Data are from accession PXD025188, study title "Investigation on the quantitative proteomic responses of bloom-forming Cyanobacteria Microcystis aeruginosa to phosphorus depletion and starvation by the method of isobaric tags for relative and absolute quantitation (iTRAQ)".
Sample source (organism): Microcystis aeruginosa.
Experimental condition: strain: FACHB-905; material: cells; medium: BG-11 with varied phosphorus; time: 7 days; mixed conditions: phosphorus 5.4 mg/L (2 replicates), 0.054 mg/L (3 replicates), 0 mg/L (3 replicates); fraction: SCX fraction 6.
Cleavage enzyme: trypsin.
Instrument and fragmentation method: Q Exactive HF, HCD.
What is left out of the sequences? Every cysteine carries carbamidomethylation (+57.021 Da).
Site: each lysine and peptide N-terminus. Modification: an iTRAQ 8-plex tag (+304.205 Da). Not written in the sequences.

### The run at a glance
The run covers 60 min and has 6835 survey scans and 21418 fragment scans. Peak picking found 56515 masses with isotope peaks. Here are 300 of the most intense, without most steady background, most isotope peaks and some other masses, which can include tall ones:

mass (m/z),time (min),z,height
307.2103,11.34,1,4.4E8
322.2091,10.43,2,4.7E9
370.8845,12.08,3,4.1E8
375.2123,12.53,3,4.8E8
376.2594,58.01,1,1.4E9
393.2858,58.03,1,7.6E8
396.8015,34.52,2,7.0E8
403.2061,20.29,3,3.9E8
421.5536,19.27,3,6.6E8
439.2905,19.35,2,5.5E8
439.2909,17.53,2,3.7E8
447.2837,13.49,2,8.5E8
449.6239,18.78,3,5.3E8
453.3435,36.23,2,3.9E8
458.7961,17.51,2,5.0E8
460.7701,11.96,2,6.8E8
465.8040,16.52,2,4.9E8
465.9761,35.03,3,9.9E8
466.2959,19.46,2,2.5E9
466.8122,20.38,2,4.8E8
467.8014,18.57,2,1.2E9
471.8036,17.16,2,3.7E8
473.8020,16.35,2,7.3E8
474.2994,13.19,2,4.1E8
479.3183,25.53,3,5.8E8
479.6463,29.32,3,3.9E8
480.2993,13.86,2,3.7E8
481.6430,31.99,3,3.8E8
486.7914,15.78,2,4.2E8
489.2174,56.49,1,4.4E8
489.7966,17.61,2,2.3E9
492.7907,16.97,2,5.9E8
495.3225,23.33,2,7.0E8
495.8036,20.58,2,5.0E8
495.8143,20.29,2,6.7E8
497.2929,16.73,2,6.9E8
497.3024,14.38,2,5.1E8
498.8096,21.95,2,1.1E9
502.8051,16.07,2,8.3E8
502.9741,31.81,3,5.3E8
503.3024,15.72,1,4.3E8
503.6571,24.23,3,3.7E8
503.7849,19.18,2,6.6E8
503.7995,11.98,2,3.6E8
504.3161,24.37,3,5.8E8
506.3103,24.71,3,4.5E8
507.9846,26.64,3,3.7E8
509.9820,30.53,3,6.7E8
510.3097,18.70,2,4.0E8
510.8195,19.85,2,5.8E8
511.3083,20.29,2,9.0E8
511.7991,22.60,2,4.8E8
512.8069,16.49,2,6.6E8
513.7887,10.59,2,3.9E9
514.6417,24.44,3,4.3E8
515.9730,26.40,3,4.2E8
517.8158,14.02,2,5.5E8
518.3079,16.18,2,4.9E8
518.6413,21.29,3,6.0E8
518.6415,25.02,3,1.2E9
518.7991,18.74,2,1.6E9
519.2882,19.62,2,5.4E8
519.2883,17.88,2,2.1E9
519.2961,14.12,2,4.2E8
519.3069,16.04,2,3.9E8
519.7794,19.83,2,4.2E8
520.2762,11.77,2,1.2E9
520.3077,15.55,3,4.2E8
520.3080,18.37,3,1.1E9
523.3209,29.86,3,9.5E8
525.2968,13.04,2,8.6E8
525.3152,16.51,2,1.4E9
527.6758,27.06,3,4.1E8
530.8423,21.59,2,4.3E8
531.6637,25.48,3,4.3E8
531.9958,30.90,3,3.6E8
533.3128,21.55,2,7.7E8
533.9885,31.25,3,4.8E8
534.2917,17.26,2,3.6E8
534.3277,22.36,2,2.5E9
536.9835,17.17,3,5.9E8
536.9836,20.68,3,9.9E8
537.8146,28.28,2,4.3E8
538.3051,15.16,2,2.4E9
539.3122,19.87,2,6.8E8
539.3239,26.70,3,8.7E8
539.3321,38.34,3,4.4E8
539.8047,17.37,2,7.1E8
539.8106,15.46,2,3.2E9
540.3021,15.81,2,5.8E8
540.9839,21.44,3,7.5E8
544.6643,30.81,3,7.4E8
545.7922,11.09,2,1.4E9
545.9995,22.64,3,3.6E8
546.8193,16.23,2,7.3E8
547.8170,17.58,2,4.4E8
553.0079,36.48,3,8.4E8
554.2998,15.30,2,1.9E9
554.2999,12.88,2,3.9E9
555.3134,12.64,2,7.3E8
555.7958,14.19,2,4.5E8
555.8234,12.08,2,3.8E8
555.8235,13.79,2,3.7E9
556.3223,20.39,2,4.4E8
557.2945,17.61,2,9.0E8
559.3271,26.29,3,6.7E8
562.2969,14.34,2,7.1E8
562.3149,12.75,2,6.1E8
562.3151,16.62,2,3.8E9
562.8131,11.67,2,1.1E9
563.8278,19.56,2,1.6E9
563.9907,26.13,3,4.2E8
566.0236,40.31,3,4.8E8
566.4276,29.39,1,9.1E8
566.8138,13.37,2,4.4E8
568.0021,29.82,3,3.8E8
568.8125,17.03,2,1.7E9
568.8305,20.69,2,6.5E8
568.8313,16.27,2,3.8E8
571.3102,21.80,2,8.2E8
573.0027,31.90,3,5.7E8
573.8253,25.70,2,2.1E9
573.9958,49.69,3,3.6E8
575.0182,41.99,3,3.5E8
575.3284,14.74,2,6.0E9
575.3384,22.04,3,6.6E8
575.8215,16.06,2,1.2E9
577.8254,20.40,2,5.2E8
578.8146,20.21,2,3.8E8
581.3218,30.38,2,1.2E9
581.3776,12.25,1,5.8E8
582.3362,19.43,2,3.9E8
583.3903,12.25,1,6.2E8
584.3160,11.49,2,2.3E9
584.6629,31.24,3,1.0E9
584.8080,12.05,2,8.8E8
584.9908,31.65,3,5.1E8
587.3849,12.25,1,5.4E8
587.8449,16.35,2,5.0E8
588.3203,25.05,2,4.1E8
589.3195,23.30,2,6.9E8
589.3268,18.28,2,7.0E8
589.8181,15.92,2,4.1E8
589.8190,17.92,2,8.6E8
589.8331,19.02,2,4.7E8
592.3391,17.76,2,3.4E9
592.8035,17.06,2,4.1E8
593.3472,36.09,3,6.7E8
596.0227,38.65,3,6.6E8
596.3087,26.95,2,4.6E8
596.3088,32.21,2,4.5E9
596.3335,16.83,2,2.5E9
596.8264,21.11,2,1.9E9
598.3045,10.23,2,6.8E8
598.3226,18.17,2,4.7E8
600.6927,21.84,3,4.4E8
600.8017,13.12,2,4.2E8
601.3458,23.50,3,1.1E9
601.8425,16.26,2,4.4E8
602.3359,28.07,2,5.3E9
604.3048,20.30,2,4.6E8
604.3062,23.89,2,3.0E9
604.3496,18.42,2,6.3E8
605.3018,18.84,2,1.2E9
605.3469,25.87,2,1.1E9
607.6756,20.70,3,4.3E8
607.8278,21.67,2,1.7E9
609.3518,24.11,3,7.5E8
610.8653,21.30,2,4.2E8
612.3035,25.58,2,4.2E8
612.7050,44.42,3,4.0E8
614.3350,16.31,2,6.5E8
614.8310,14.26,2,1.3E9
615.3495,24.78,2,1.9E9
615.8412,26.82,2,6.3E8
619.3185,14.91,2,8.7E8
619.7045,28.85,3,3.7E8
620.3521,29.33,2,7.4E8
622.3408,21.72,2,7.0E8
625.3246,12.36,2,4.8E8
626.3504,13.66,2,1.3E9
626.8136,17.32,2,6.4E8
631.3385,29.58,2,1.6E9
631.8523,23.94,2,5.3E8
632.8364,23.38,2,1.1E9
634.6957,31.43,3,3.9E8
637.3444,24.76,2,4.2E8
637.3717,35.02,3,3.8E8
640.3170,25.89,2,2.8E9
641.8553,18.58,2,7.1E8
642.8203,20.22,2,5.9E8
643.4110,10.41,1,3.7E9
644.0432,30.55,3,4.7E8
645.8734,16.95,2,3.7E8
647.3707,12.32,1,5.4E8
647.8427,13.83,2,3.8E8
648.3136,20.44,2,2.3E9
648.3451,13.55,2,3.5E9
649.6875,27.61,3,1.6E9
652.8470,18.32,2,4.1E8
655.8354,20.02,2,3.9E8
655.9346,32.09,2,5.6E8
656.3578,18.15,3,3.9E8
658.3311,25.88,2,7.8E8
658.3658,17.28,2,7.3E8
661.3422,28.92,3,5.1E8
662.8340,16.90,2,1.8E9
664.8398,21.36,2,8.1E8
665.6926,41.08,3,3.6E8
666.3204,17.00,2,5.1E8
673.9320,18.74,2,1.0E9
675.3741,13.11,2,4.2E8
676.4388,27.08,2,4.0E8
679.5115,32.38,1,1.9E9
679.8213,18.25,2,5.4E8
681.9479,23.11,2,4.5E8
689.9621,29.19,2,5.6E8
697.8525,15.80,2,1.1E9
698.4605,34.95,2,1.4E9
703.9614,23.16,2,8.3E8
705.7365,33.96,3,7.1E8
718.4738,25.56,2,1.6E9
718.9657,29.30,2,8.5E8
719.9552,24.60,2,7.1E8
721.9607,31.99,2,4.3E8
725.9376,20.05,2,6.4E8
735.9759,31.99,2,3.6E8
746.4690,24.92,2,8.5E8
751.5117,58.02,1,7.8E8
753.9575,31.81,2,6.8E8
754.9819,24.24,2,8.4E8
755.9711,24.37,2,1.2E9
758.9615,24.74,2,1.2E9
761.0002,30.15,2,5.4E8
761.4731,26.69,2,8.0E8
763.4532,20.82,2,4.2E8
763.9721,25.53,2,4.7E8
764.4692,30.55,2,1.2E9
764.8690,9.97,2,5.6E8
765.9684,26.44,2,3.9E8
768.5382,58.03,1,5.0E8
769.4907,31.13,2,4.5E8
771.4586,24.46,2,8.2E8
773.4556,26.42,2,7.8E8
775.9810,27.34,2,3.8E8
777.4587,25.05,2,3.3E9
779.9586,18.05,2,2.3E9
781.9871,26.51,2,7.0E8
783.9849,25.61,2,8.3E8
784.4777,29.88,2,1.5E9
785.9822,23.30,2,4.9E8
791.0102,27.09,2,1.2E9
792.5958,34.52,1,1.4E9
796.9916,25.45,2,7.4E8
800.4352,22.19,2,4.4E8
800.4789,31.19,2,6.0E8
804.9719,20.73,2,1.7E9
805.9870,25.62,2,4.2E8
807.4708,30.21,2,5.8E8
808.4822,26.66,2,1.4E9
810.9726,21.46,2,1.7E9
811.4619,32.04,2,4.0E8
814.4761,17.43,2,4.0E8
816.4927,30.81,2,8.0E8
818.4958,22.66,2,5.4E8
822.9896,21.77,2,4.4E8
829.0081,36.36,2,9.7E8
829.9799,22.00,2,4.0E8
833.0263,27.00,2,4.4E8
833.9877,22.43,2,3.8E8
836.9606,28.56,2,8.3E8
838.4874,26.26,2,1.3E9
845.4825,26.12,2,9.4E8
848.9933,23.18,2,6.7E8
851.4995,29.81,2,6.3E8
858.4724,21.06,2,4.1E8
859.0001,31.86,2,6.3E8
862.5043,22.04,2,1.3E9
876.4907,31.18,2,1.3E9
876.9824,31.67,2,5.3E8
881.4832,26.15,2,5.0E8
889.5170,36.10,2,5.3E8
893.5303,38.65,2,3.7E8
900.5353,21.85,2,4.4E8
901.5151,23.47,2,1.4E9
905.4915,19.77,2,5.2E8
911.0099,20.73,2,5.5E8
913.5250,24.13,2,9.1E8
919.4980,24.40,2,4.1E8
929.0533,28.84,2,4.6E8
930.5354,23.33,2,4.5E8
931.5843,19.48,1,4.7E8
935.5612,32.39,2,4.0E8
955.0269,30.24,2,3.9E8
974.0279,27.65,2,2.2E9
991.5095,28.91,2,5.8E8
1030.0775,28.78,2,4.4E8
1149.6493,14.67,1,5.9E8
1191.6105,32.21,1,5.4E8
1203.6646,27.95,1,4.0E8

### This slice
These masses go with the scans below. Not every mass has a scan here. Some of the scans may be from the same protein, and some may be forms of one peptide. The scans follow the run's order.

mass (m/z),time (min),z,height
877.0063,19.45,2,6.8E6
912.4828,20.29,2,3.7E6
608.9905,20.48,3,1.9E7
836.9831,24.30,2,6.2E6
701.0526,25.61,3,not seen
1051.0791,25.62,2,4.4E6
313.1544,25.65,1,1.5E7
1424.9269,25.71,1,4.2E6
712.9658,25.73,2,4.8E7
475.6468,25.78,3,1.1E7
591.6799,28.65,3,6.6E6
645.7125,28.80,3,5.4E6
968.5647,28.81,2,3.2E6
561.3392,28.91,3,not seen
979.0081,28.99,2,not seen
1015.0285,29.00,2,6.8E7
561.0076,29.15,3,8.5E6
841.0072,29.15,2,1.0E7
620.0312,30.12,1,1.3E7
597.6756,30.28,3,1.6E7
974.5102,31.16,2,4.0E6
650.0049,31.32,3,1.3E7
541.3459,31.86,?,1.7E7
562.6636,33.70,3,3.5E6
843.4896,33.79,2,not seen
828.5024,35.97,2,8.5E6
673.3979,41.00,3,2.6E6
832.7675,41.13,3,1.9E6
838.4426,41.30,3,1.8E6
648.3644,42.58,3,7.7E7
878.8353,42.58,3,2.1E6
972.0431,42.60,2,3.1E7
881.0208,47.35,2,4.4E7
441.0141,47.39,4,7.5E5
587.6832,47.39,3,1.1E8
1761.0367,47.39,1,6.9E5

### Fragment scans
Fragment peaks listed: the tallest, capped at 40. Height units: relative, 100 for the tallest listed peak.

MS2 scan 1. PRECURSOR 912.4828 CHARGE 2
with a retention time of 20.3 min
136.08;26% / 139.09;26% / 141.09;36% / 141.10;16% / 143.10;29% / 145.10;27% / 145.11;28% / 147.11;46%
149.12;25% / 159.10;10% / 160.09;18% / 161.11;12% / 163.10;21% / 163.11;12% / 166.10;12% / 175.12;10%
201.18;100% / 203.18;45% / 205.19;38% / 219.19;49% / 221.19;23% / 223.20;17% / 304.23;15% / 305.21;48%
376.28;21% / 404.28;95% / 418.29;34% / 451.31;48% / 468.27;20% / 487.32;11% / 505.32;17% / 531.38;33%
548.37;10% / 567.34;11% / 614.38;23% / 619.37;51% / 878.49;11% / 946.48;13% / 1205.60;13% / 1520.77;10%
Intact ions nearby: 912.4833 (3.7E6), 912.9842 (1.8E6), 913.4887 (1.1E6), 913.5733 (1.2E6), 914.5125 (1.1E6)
Annotation:
- 451.31: y1 +K
- 614.38: y2 +Y
- 878.49: y4 +TY
- 1205.60: y7 +PDD
- 404.28: b1 +V
- 505.32: b2 +T
- 619.37: b3 +N
- 946.48: b6 +PDD
- 487.32: b2-H2O
- 376.28: a1
- 136.08: imm(Y)
- 305.21: tag ion
Best match: VTNPDDTYYK, 0.99

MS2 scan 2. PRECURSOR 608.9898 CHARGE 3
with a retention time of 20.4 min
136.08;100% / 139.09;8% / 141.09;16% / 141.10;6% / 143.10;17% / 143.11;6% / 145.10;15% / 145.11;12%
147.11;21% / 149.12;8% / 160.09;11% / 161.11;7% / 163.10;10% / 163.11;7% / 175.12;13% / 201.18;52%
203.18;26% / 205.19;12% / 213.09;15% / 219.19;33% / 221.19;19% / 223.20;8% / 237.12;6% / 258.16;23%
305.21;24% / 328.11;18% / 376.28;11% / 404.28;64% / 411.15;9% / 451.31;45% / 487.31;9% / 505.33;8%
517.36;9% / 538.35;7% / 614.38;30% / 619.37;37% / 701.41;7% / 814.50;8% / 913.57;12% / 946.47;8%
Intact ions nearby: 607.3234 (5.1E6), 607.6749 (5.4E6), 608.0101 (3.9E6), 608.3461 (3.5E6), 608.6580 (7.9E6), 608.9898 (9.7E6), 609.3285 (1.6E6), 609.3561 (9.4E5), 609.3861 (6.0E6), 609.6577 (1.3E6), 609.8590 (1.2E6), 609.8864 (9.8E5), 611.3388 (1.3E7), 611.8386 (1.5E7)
Annotation:
- 451.31: y1 +K
- 614.38: y2 +Y
- 404.28: b1 +V
- 505.33: b2 +T
- 619.37: b3 +N
- 946.47: b6 +PDD
- 487.31: b2-H2O
- 376.28: a1
- 213.09: internal PD
- 328.11: internal PDD
- 136.08: imm(Y)
- 305.21: tag ion
Best match: VTNPDDTYYK via the M+1 peak, 0.99

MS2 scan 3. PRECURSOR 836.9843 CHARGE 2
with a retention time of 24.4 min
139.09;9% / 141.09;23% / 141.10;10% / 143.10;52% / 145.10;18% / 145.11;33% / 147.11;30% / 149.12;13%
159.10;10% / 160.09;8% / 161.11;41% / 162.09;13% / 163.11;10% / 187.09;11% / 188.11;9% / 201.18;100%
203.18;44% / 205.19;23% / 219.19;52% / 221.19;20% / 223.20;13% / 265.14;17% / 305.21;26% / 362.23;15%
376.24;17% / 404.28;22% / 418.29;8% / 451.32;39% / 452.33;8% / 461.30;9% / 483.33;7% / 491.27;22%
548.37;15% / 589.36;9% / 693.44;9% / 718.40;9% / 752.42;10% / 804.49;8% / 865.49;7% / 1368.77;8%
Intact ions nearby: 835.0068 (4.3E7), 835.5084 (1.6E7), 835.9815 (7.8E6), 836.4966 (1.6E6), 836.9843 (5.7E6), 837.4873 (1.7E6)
Annotation:
- 451.32: y1 +K
- 376.24: b1 +A
- 491.27: b2 +D
- 718.40: b4 +VQ
Best match: ADVQILM(+15.99)EK via the M+2 peak, 0.45

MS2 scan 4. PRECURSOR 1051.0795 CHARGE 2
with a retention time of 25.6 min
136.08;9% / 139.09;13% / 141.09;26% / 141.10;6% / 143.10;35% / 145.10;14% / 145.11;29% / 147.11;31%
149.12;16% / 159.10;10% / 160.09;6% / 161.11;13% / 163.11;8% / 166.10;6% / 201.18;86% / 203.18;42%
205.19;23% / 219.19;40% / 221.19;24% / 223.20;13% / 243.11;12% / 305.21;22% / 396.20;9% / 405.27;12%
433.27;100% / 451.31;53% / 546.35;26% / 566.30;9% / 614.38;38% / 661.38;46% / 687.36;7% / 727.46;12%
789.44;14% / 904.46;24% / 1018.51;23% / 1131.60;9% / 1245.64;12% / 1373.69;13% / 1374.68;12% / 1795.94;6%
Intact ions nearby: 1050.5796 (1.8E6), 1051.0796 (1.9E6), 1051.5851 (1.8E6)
Annotation:
- 451.31: y1 +K
- 614.38: y2 +Y
- 727.46: y3 +I
- 433.27: b1 +Q
- 546.35: b2 +L
- 661.38: b3 +D
- 789.44: b4 +Q
- 904.46: b5 +D
- 1018.51: b6 +N
- 1131.60: b7 +L
- 1245.64: b8 +N
- 1373.69: b9 +Q
- 405.27: a1
- 243.11: internal NQ
- 136.08: imm(Y)
Best match: QLDQDNLNQIYK via the M+1 peak, 0.99

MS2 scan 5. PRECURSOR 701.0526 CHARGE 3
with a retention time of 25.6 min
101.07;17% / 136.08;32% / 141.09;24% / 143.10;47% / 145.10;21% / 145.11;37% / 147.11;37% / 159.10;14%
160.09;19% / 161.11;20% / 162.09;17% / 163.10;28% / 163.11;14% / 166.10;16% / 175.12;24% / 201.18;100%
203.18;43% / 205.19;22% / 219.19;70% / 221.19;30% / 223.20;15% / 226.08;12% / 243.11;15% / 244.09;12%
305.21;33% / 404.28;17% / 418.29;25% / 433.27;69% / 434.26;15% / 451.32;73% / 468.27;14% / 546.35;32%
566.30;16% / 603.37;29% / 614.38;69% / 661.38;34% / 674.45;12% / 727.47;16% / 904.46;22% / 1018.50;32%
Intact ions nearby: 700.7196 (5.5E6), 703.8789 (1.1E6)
Annotation:
- 451.32: y1 +K
- 614.38: y2 +Y
- 727.47: y3 +I
- 433.27: b1 +Q
- 546.35: b2 +L
- 661.38: b3 +D
- 904.46: b5 +QD
- 1018.50: b6 +N
- 101.07: imm(Q)
- 136.08: imm(Y)
- 305.21: tag ion
Best match: QLDQDNLNQIYK via the M+1 peak, 0.80 or QLDQDNLN(+0.98)QIYK, 0.15
Deamidation and a 13C precursor both add about 1 Da.

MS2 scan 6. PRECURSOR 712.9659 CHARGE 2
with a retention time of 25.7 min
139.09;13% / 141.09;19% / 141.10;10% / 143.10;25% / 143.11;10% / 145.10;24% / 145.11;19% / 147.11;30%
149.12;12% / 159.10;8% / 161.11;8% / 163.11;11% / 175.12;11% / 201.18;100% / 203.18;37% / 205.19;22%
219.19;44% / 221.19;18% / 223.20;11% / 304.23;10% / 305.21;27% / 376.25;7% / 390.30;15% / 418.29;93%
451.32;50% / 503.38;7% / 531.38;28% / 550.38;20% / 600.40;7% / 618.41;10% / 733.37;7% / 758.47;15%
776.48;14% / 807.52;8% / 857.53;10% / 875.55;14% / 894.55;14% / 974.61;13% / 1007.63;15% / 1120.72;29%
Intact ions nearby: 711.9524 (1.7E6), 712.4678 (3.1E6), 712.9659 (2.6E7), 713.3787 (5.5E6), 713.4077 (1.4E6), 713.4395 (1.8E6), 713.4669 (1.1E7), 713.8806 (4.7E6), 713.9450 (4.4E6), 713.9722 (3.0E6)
Annotation:
- 451.32: y1 +K
- 550.38: y2 +V
- 807.52: y5 +GTV
- 894.55: y6 +S
- 1007.63: y7 +L
- 418.29: b1 +L
- 531.38: b2 +L
- 618.41: b3 +S
- 776.48: b5 +GT
- 875.55: b6 +V
- 974.61: b7 +V
- 600.40: b3-H2O
- 758.47: b5-H2O
- 857.53: b6-H2O
- 390.30: a1
- 503.38: a2
- 305.21: tag ion
Best match: LLSGTVVK, 0.99

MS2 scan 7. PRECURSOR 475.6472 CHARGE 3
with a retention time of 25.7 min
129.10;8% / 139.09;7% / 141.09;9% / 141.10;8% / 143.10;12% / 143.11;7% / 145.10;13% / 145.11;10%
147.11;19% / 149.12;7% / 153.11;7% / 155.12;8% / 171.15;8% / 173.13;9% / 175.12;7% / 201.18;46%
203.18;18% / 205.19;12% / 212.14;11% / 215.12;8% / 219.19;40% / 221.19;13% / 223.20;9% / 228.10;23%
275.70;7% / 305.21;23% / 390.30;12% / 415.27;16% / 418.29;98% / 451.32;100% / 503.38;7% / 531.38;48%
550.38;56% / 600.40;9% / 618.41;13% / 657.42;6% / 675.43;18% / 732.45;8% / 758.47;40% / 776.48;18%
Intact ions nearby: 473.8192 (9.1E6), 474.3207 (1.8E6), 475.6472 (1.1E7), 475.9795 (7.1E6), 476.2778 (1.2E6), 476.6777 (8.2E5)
Same neutral mass as scan 6, at another charge and at about the same time. The peaks in common include that scan's b1, b2, b3, b5, y1 and y2.
Annotation:
- 451.32: y1 +K
- 550.38: y2 +V
- 275.70: y2²⁺
- 418.29: b1 +L
- 531.38: b2 +L
- 618.41: b3 +S
- 675.43: b4 +G
- 776.48: b5 +T
- 600.40: b3-H2O
- 657.42: b4-H2O
- 758.47: b5-H2O
- 390.30: a1
- 503.38: a2
- 305.21: tag ion
Best match: LLSGTVVK, 0.99

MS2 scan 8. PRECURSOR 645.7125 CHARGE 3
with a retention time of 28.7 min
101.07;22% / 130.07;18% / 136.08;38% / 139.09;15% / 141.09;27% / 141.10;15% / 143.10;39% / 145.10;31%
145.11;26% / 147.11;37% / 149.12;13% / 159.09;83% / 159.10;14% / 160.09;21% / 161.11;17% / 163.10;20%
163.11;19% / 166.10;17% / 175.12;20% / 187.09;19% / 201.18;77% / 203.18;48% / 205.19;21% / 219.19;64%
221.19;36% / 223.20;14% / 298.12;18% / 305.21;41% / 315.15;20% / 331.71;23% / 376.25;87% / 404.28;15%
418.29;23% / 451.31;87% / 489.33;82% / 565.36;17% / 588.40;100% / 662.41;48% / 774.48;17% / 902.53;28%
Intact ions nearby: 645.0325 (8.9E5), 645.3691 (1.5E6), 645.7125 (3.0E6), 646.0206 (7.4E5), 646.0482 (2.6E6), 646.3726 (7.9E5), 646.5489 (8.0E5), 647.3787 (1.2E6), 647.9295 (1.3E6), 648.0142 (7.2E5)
Annotation:
- 451.31: y1 +K
- 565.36: y2 +N
- 662.41: y3 +P
- 331.71: y3²⁺
- 376.25: b1 +A
- 489.33: b2 +I
- 588.40: b3 +V
- 774.48: b4 +W
- 902.53: b5 +Q
- 315.15: internal WQ
- 101.07: imm(Q)
- 159.09: imm(W)
- 305.21: tag ion
Best match: AIVWQVTGNPNK, 0.99

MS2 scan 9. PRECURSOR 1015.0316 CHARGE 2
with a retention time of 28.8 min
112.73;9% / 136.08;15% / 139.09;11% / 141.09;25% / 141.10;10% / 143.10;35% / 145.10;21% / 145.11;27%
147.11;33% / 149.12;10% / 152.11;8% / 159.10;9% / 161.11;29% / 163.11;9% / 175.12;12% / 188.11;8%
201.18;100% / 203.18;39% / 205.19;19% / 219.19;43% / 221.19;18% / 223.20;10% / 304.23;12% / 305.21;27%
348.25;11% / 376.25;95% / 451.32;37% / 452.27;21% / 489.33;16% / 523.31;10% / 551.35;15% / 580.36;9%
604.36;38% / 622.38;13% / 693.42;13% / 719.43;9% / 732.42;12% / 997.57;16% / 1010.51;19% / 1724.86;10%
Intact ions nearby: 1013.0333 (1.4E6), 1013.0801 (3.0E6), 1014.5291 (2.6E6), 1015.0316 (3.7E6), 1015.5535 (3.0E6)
Annotation:
- 451.32: y1 +K
- 580.36: y2 +E
- 376.25: b1 +A
- 489.33: b2 +L
- 604.36: b3 +D
- 732.42: b4 +Q
- 1010.51: b6 +YD
- 348.25: a1
- 136.08: imm(Y)
- 305.21: tag ion
Best match: ALDQYDYQFEK via the M+1 peak, 0.99

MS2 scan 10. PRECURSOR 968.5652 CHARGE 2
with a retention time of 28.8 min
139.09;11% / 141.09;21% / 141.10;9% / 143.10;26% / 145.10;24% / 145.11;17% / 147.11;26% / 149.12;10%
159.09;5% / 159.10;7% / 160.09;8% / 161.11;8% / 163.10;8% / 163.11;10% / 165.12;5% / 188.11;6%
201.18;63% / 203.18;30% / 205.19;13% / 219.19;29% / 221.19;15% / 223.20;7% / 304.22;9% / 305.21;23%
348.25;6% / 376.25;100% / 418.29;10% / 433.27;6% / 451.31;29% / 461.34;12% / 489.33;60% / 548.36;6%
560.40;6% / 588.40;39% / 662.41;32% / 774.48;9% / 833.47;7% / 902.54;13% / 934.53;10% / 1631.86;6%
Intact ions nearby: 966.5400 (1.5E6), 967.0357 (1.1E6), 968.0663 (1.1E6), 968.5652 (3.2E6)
Annotation:
- 451.31: y1 +K
- 662.41: y3 +PN
- 833.47: y5 +GN
- 934.53: y6 +T
- 376.25: b1 +A
- 489.33: b2 +I
- 588.40: b3 +V
- 774.48: b4 +W
- 902.54: b5 +Q
- 348.25: a1
- 461.34: a2
- 560.40: a3
- 159.09: imm(W)
- 305.21: tag ion
Best match: AIVWQVTGNPNK via the M+1 peak, 0.99

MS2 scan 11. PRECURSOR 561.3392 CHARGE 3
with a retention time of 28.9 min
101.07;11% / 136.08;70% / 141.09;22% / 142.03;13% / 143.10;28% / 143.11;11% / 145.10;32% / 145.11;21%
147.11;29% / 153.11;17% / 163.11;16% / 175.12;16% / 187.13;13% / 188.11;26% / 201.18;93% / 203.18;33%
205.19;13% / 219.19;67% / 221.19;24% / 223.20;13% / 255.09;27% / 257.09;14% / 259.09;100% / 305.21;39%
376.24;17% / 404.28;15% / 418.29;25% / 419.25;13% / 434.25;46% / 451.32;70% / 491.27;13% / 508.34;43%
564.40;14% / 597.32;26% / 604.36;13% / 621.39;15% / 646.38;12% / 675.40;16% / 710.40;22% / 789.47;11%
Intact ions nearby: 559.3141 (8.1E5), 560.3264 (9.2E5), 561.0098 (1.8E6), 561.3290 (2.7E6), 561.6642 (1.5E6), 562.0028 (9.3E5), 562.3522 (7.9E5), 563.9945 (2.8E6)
Annotation:
- 451.32: y1 +K
- 508.34: y2 +G
- 376.24: b1 +A
- 491.27: b2 +N(+0.98)
- 675.40: b4 +AI
- 101.07: imm(Q)
- 305.21: tag ion
Best match: AN(+0.98)AISQLAVGK via the M+1 peak, 0.30

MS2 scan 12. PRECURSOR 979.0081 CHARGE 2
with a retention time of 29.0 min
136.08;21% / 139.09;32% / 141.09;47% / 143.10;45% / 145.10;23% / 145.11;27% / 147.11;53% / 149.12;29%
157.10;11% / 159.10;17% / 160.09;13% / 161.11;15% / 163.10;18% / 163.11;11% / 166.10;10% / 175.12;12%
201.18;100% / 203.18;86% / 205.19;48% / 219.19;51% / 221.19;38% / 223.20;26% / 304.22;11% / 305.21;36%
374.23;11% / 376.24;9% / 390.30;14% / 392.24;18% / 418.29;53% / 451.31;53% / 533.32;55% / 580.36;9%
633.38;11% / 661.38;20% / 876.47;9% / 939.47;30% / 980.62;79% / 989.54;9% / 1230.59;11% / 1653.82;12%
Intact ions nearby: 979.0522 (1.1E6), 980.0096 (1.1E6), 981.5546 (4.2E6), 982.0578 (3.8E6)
Annotation:
- 451.31: y1 +K
- 580.36: y2 +E
- 418.29: b1 +L
- 533.32: b2 +D
- 661.38: b3 +Q
- 939.47: b5 +YD
- 1230.59: b7 +YQ
- 390.30: a1
- 633.38: a3
- 136.08: imm(Y)
- 305.21: tag ion
Best match: LDQYDYQFEK, 0.99

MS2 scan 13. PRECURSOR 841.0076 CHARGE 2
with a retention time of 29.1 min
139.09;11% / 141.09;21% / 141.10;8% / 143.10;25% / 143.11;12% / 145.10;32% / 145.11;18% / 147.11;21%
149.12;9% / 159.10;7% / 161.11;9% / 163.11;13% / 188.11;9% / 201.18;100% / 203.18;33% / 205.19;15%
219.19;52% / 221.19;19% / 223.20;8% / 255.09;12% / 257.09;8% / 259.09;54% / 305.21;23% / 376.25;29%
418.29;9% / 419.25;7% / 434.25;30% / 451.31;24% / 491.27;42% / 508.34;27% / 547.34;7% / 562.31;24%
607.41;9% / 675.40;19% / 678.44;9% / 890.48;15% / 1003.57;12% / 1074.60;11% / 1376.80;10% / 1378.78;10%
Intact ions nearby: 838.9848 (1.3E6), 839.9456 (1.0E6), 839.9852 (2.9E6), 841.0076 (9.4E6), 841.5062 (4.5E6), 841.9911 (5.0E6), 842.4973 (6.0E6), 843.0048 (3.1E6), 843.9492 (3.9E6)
Annotation:
- 451.31: y1 +K
- 508.34: y2 +G
- 607.41: y3 +V
- 678.44: y4 +A
- 376.25: b1 +A
- 491.27: b2 +N(+0.98)
- 562.31: b3 +A
- 675.40: b4 +I
- 890.48: b6 +SQ
- 1003.57: b7 +L
- 1074.60: b8 +A
- 305.21: tag ion
Best match: AN(+0.98)AISQLAVGK, 0.99

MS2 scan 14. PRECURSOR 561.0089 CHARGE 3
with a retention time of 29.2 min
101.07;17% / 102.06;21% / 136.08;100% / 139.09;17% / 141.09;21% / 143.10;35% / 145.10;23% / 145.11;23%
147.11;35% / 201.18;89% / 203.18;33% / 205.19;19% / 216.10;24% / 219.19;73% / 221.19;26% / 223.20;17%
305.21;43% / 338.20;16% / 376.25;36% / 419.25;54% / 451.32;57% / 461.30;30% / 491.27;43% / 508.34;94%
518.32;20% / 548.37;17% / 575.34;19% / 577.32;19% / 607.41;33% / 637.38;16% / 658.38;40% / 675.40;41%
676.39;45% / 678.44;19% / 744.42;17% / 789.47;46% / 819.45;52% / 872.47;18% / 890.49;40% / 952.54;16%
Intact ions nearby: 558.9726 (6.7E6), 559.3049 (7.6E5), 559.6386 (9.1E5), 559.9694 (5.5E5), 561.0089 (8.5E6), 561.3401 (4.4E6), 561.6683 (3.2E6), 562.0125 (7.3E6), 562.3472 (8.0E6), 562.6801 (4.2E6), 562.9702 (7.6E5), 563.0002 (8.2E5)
The same neutral mass as scan 13, in a different charge state and at about the same time. The peaks in common include that scan's b1, b2, b4, b6, y1, y2, y3 and y4.
Annotation:
- 451.32: y1 +K
- 508.34: y2 +G
- 607.41: y3 +V
- 678.44: y4 +A
- 376.25: b1 +A
- 491.27: b2 +N(+0.98)
- 675.40: b4 +AI
- 890.49: b6 +SQ
- 744.42: b5-H2O
- 872.47: b6-H2O
- 101.07: imm(Q)
- 305.21: tag ion
Best match: AN(+0.98)AISQLAVGK, 0.99

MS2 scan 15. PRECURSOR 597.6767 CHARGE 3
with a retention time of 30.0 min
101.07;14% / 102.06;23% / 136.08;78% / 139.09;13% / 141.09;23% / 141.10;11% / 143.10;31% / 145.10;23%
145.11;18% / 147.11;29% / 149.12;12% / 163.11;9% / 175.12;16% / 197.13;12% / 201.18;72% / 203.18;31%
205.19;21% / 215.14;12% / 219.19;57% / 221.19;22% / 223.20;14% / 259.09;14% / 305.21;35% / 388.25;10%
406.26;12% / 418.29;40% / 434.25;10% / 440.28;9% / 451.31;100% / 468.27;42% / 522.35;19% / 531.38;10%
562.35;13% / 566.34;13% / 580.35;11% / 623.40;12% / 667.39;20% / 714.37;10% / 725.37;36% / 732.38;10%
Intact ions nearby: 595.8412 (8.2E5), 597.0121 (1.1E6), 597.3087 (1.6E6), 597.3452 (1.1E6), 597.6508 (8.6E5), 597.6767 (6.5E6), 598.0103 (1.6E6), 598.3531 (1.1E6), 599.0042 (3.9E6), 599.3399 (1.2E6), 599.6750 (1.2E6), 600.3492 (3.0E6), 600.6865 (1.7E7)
Annotation:
- 451.31: y1 +K
- 566.34: y2 +D
- 667.39: y3 +T
- 468.27: b1 +Y
- 725.37: b3 +QE
- 440.28: a1
- 101.07: imm(Q)
- 102.06: imm(E)
- 136.08: imm(Y)
- 305.21: tag ion
Best match: YQEITAITDK via the M+1 peak, 0.99

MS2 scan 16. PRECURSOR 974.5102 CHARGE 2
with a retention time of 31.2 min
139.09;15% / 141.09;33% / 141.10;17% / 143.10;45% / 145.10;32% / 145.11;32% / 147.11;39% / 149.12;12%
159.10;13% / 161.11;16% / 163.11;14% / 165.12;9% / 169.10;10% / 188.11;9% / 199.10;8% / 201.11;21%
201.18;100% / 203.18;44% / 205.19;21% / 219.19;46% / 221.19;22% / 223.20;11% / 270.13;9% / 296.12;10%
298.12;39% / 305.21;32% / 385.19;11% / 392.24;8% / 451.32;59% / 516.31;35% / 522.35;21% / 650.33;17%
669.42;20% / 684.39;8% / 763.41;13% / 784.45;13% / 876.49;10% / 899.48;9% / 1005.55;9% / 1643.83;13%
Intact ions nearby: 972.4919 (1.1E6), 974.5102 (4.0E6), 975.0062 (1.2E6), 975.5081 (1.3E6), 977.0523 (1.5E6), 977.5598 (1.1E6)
Annotation:
- 451.32: y1 +K
- 522.35: y2 +A
- 669.42: y3 +F
- 784.45: y4 +D
- 899.48: y5 +D
- 516.31: b2 +PN
- 684.39: b4 +PA
- 305.21: tag ion
Best match: PNPAFSMDDFAK, 0.99

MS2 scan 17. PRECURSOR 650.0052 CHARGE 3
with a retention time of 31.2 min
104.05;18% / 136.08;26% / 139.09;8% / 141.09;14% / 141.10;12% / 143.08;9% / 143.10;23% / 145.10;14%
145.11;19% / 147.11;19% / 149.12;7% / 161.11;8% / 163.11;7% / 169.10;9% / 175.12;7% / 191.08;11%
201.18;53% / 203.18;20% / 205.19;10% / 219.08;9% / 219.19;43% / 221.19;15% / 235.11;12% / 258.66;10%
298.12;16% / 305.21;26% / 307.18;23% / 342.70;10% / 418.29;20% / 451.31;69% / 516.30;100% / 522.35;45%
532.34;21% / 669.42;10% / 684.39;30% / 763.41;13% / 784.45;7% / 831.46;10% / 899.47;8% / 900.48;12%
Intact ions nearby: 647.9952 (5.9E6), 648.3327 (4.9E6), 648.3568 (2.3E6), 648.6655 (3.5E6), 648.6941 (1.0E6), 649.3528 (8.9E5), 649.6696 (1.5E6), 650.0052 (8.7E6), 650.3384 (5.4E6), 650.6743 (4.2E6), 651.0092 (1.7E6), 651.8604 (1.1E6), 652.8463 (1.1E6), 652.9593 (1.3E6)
Same neutral mass as scan 16, in a different charge state and at about the same time. Shared peaks include that scan's b2, b4, y1, y2, y3, y4 and y5.
Annotation:
- 451.31: y1 +K
- 522.35: y2 +A
- 669.42: y3 +F
- 784.45: y4 +D
- 899.47: y5 +D
- 516.30: b2 +PN
- 684.39: b4 +PA
- 831.46: b5 +F
- 900.48: b6-H2O
- 104.05: imm(M)
- 305.21: tag ion
Best match: PNPAFSMDDFAK, 0.99

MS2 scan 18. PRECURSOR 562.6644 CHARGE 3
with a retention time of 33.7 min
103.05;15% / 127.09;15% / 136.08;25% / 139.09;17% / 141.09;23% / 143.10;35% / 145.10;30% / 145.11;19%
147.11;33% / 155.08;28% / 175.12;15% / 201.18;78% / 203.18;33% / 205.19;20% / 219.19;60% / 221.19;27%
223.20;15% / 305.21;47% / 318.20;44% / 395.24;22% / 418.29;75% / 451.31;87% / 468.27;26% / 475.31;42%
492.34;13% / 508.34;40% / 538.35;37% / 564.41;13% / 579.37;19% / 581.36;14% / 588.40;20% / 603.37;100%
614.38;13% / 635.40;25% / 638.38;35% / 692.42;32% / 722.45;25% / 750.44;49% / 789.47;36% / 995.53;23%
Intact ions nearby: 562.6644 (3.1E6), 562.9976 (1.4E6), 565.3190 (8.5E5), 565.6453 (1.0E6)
Annotation:
- 451.31: y1 +K
- 538.35: y2 +S
- 635.40: y3 +P
- 318.20: y3²⁺
- 692.42: y4 +G
- 789.47: y5 +P
- 395.24: y5²⁺
- 418.29: b1 +I
- 475.31: b2 +G
- 603.37: b3 +Q
- 750.44: b4 +F
- 722.45: a4
- 127.09: internal PG-CO
- 155.08: internal PG
- 305.21: tag ion
Best match: IGQFFPGPSK, 0.99

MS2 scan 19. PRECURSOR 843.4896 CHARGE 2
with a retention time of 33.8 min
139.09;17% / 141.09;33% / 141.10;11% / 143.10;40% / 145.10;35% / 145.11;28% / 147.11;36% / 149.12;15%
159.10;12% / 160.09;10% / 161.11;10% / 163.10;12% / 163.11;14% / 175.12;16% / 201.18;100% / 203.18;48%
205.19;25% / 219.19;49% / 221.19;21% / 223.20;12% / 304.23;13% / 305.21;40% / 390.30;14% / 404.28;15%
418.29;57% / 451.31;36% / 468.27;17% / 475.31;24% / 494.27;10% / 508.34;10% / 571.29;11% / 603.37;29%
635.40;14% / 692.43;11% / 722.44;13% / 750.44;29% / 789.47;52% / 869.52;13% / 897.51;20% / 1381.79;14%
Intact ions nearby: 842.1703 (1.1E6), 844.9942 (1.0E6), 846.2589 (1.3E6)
The same neutral mass as scan 18, in a different charge state and at about the same time. Shared peaks include scan 18's b1, b2, b3, b4, y1, y3, y4 and y5.
Annotation:
- 451.31: y1 +K
- 635.40: y3 +PS
- 692.43: y4 +G
- 789.47: y5 +P
- 418.29: b1 +I
- 475.31: b2 +G
- 603.37: b3 +Q
- 750.44: b4 +F
- 897.51: b5 +F
- 390.30: a1
- 722.44: a4
- 869.52: a5
- 305.21: tag ion
Best match: IGQFFPGPSK, 0.99

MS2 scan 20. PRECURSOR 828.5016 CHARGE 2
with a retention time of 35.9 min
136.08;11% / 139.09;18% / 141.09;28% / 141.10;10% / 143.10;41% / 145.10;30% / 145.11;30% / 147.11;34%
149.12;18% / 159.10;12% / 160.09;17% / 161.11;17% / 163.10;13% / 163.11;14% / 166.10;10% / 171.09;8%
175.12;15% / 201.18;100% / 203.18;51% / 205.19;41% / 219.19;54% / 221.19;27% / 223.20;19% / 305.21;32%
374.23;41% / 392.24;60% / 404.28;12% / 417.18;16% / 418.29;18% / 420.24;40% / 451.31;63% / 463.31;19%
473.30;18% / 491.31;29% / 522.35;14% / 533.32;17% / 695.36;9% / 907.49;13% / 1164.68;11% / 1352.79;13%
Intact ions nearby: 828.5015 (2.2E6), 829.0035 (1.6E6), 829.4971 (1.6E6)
Annotation:
- 451.31: y1 +K
- 522.35: y2 +A
- 1164.68: y8
- 392.24: b1 +S
- 491.31: b2 +V
- 473.30: b2-H2O
- 463.31: a2
- 417.18: internal PGFD
- 305.21: tag ion
Best match: SVPGFDLLAK via the M+1 peak, 0.99

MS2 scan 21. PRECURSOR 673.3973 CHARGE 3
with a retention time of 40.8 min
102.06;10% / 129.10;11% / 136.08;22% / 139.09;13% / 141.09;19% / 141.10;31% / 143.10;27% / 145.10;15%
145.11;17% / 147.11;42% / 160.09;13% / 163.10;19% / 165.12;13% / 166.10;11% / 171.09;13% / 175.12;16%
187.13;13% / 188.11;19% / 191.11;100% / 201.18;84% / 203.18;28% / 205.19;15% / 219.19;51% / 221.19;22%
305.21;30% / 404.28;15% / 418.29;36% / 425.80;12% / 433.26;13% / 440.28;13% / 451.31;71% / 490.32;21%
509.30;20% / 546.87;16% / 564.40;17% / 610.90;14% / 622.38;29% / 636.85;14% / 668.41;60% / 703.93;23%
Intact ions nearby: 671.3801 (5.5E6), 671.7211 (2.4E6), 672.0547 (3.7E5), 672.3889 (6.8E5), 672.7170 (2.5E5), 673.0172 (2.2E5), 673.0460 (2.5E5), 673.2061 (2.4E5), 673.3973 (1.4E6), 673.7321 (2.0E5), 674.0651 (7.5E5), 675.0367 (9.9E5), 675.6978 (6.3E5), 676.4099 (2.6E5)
Annotation: none
Best match: no confident match

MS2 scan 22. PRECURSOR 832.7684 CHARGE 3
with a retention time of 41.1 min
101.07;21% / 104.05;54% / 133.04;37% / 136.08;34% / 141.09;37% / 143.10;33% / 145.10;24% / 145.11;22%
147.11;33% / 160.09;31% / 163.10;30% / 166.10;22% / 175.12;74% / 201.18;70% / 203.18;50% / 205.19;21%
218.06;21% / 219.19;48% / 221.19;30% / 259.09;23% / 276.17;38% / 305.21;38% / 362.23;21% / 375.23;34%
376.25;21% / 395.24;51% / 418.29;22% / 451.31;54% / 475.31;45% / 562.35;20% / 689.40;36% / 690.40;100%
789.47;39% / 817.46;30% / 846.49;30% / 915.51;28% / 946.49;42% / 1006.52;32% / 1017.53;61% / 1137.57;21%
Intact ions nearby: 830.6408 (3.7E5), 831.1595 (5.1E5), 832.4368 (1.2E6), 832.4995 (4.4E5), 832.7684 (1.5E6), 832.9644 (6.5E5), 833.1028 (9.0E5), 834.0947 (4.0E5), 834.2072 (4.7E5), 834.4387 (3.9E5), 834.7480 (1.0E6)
Annotation:
- 175.12: y1 +R
- 276.17: y2 +T
- 375.23: y3 +V
- 689.40: y6 +TNV
- 817.46: y7 +Q
- 946.49: y8 +E
- 1017.53: y9 +A
- 362.23: b1 +G
- 475.31: b2 +I
- 562.35: b3 +S
- 690.40: b4 +Q
- 789.47: b5 +V
- 846.49: b6 +G
- 1006.52: b7 +C
- 1137.57: b8 +M
- 218.06: internal GC
- 101.07: imm(Q)
- 104.05: imm(M)
- 133.04: imm(C(cam))
Best match: GISQVGCMLDIAEQTNVVTR via the M+1 peak, 0.99

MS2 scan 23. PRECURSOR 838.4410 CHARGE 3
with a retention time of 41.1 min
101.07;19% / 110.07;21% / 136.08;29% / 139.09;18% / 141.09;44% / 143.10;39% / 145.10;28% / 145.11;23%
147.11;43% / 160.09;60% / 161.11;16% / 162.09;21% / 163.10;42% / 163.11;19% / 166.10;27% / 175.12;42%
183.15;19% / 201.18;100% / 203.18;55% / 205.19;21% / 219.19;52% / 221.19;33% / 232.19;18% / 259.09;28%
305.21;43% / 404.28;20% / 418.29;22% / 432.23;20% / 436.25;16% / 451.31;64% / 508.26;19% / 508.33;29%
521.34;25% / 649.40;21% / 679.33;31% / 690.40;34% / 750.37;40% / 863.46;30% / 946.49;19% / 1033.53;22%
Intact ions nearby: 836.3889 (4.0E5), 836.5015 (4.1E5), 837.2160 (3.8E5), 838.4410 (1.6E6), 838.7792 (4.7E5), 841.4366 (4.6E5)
Annotation:
- 175.12: y1 +R
- 946.49: y8
- 690.40: b4
- 101.07: imm(Q)
Best match: GISQVGCM(+15.99)LDIAEQTNVVTR via the M+2 peak, 0.35

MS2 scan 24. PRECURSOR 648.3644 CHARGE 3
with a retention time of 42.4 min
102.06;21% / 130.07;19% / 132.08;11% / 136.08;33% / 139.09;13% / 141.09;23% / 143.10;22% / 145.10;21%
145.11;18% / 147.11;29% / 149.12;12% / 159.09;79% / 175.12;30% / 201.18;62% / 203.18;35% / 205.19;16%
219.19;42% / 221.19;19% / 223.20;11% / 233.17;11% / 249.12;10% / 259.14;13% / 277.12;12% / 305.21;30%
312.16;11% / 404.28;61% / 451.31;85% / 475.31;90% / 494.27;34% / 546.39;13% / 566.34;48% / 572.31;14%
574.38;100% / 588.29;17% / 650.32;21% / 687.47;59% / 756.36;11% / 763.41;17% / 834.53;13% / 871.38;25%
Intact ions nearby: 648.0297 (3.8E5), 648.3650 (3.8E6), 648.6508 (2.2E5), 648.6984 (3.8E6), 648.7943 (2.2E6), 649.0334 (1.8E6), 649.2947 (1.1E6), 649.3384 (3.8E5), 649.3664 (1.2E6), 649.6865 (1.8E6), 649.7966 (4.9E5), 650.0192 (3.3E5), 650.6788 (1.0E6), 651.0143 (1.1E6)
Annotation:
- 451.31: y1 +K
- 566.34: y2 +D
- 404.28: b1 +V
- 475.31: b2 +A
- 574.38: b3 +V
- 687.47: b4 +L
- 834.53: b5 +F
- 546.39: a3
- 249.12: internal FE-CO
- 277.12: internal FE
- 102.06: imm(E)
- 159.09: imm(W)
- 305.21: tag ion
Best match: VAVLFEGGNWDK, 0.99

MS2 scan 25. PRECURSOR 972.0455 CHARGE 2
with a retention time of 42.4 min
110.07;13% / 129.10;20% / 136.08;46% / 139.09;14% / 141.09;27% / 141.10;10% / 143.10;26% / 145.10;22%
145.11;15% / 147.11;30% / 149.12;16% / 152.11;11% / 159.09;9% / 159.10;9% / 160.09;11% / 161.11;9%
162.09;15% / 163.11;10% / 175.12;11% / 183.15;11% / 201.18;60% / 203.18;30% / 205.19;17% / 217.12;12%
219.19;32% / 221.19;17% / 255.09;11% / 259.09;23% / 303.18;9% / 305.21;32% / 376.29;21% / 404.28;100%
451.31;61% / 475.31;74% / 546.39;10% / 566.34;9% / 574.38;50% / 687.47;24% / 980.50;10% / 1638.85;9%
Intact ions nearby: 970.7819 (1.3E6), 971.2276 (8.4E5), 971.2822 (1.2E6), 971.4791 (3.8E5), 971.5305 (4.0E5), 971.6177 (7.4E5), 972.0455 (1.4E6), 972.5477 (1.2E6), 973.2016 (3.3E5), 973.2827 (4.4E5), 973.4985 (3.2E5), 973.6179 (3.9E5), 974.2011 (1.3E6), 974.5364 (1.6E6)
The same neutral mass as scan 24, in a different charge state and at about the same time. Shared peaks include that scan's b1, b2, b3, b4, y1 and y2.
Annotation:
- 451.31: y1 +K
- 566.34: y2 +D
- 980.50: y6
- 404.28: b1 +V
- 475.31: b2 +A
- 574.38: b3 +V
- 687.47: b4 +L
- 376.29: a1
- 546.39: a3
- 159.09: imm(W)
- 305.21: tag ion
Best match: VAVLFEGGNWDK, 0.99

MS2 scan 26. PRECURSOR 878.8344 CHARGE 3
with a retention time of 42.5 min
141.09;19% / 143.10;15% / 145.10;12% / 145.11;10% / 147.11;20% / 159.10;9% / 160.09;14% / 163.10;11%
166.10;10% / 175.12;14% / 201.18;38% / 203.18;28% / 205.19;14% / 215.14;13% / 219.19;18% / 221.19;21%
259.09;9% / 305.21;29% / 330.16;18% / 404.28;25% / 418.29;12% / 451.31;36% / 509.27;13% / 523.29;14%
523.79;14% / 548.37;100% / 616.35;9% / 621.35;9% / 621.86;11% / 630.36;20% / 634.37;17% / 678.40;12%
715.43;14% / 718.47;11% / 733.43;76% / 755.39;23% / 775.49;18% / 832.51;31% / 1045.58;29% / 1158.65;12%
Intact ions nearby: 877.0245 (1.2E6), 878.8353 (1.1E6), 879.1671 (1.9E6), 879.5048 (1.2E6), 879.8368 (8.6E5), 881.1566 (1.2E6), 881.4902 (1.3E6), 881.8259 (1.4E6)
Annotation:
- 451.31: y1 +K
- 548.37: y2 +P
- 718.47: y4 +GL
- 775.49: y5 +G
- 832.51: y6 +G
- 404.28: b1 +V
- 634.37: b3 +ET
- 733.43: b4 +V
- 1045.58: b8
- 1158.65: b9 +L
- 616.35: b3-H2O
- 715.43: b4-H2O
- 215.14: internal LT
- 330.16: internal ETV
- 305.21: tag ion
Best match: VETVPSGALTLDMALGGGLPK, 0.99

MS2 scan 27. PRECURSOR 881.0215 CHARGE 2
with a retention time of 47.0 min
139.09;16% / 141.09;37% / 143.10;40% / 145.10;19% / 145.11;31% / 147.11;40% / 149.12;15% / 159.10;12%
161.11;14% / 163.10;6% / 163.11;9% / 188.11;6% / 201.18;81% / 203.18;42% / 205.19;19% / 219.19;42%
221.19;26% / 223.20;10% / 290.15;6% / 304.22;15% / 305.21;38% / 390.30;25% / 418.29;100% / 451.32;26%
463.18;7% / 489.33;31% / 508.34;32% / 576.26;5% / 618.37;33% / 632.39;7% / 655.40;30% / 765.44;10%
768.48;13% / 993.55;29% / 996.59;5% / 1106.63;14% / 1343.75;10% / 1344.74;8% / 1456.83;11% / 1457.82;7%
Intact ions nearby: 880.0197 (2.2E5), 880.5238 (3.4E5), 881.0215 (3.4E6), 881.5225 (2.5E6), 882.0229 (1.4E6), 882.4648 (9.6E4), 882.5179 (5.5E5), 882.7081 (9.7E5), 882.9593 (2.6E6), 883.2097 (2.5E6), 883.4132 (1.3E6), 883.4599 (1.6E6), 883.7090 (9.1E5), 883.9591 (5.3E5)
Annotation:
- 451.32: y1 +K
- 508.34: y2 +G
- 655.40: y3 +F
- 768.48: y4 +I
- 996.59: y6 +DI
- 1343.75: y9 +AEF
- 418.29: b1 +I
- 489.33: b2 +A
- 618.37: b3 +E
- 765.44: b4 +F
- 993.55: b6 +DI
- 1106.63: b7 +I
- 390.30: a1
- 463.18: internal AEFD
Best match: IAEFDIIFGK, 0.99

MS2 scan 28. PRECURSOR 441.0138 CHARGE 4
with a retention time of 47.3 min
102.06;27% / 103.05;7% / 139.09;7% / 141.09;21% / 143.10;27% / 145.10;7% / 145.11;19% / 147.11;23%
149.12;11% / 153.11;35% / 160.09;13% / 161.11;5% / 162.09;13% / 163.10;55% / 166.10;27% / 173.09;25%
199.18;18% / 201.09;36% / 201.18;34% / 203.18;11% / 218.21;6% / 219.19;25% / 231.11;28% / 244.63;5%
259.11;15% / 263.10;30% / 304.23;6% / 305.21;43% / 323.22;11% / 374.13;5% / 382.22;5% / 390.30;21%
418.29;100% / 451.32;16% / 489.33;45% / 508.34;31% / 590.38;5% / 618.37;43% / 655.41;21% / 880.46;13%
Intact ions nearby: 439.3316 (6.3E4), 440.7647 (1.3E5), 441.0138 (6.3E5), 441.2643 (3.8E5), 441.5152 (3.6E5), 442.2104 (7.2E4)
The same neutral mass as scan 27, at another charge and at about the same time. Recurring here: that scan's b1, b2, b3, y1, y2 and y3.
Annotation:
- 451.32: y1 +K
- 508.34: y2 +G
- 655.41: y3 +F
- 418.29: b1 +I
- 489.33: b2 +A
- 618.37: b3 +E
- 880.46: b5 +FD
- 390.30: a1
- 590.38: a3
- 102.06: imm(E)
- 305.21: tag ion
Best match: IAEFDIIFGK, 0.99

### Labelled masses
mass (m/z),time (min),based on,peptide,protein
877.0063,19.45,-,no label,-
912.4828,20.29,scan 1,VTNPDDTYYK,DUF3252 domain-containing protein (B0JKE4)
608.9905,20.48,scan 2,VTNPDDTYYK via the M+1 peak,DUF3252 domain-containing protein (B0JKE4)
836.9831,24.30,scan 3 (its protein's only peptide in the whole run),ADVQILM(+15.99)EK via the M+2 peak (only a guess),"DUF6398 domain-containing protein (B0JSX2), if the peptide is right (rests on one peptide)"
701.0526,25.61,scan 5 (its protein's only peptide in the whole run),QLDQDNLNQIYK via the M+1 peak (uncertain),Peptidase M48 Ste24p (B0JYA5) (rests on one peptide)
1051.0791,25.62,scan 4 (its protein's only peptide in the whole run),QLDQDNLNQIYK via the M+1 peak,Peptidase M48 Ste24p (B0JYA5) (rests on one peptide)
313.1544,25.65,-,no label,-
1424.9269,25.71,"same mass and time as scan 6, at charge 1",LLSGTVVK,nbp1
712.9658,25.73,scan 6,LLSGTVVK,nbp1
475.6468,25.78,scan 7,LLSGTVVK,nbp1
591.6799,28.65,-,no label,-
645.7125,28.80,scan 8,AIVWQVTGNPNK,Zinc metalloprotease (B0JRV1)
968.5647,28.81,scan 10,AIVWQVTGNPNK via the M+1 peak,Zinc metalloprotease (B0JRV1)
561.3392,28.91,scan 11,AN(+0.98)AISQLAVGK via the M+1 peak (only a guess),"nbp1, if the peptide is right"
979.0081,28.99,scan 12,LDQYDYQFEK,nbp1
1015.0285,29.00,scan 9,ALDQYDYQFEK via the M+1 peak,nbp1
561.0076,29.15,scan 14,AN(+0.98)AISQLAVGK,nbp1
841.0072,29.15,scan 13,AN(+0.98)AISQLAVGK,nbp1
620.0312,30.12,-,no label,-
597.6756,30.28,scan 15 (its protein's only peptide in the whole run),YQEITAITDK via the M+1 peak,DUF6398 domain-containing protein (B0JSX2) (rests on one peptide)
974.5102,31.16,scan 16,PNPAFSMDDFAK,nbp1
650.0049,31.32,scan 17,PNPAFSMDDFAK,nbp1
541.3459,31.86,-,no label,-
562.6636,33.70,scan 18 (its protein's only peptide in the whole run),IGQFFPGPSK,chlM (rests on one peptide)
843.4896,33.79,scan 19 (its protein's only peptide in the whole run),IGQFFPGPSK,chlM (rests on one peptide)
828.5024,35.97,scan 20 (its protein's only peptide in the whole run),SVPGFDLLAK via the M+1 peak,Peptidase M48 Ste24p (B0JYA5) (rests on one peptide)
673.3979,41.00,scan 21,no label,-
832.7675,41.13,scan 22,GISQVGCMLDIAEQTNVVTR via the M+1 peak,recA
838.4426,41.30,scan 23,GISQVGCM(+15.99)LDIAEQTNVVTR via the M+2 peak (only a guess),"recA, if the peptide is right"
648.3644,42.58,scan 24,VAVLFEGGNWDK,DUF3252 domain-containing protein (B0JKE4)
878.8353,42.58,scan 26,VETVPSGALTLDMALGGGLPK,recA
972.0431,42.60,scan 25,VAVLFEGGNWDK,DUF3252 domain-containing protein (B0JKE4)
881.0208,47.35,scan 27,IAEFDIIFGK,recA
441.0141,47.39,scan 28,IAEFDIIFGK,recA
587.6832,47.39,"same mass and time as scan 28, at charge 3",IAEFDIIFGK,recA
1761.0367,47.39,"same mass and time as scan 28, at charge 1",IAEFDIIFGK,recA

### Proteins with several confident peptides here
- Scans 1, 2, 24 and 25: 2 peptides of DUF3252 domain-containing protein (MAE_61760, B0JKE4). These scans cover residues 10-19 and 32-43 of its 64 residues.
- Scans 4, 5 and 20: 2 peptides of Peptidase M48 Ste24p (MAE_53210, B0JYA5). These scans cover residues 26-35 and 227-238 of its 321 residues.
- Scans 6, 7, 9, 12, 13, 14, 16 and 17: 5 peptides of Nucleic acid-binding protein (nbp1, B0JPE8). These scans cover residues 3-25 and 182-200 of its 293 residues. Scan 11 may belong here too.
- Scans 22, 26, 27 and 28: 3 peptides of Protein RecA (recA, B0JV95). These scans cover residues 41-61 and 261-290 of its 355 residues. Scan 23 may belong here too.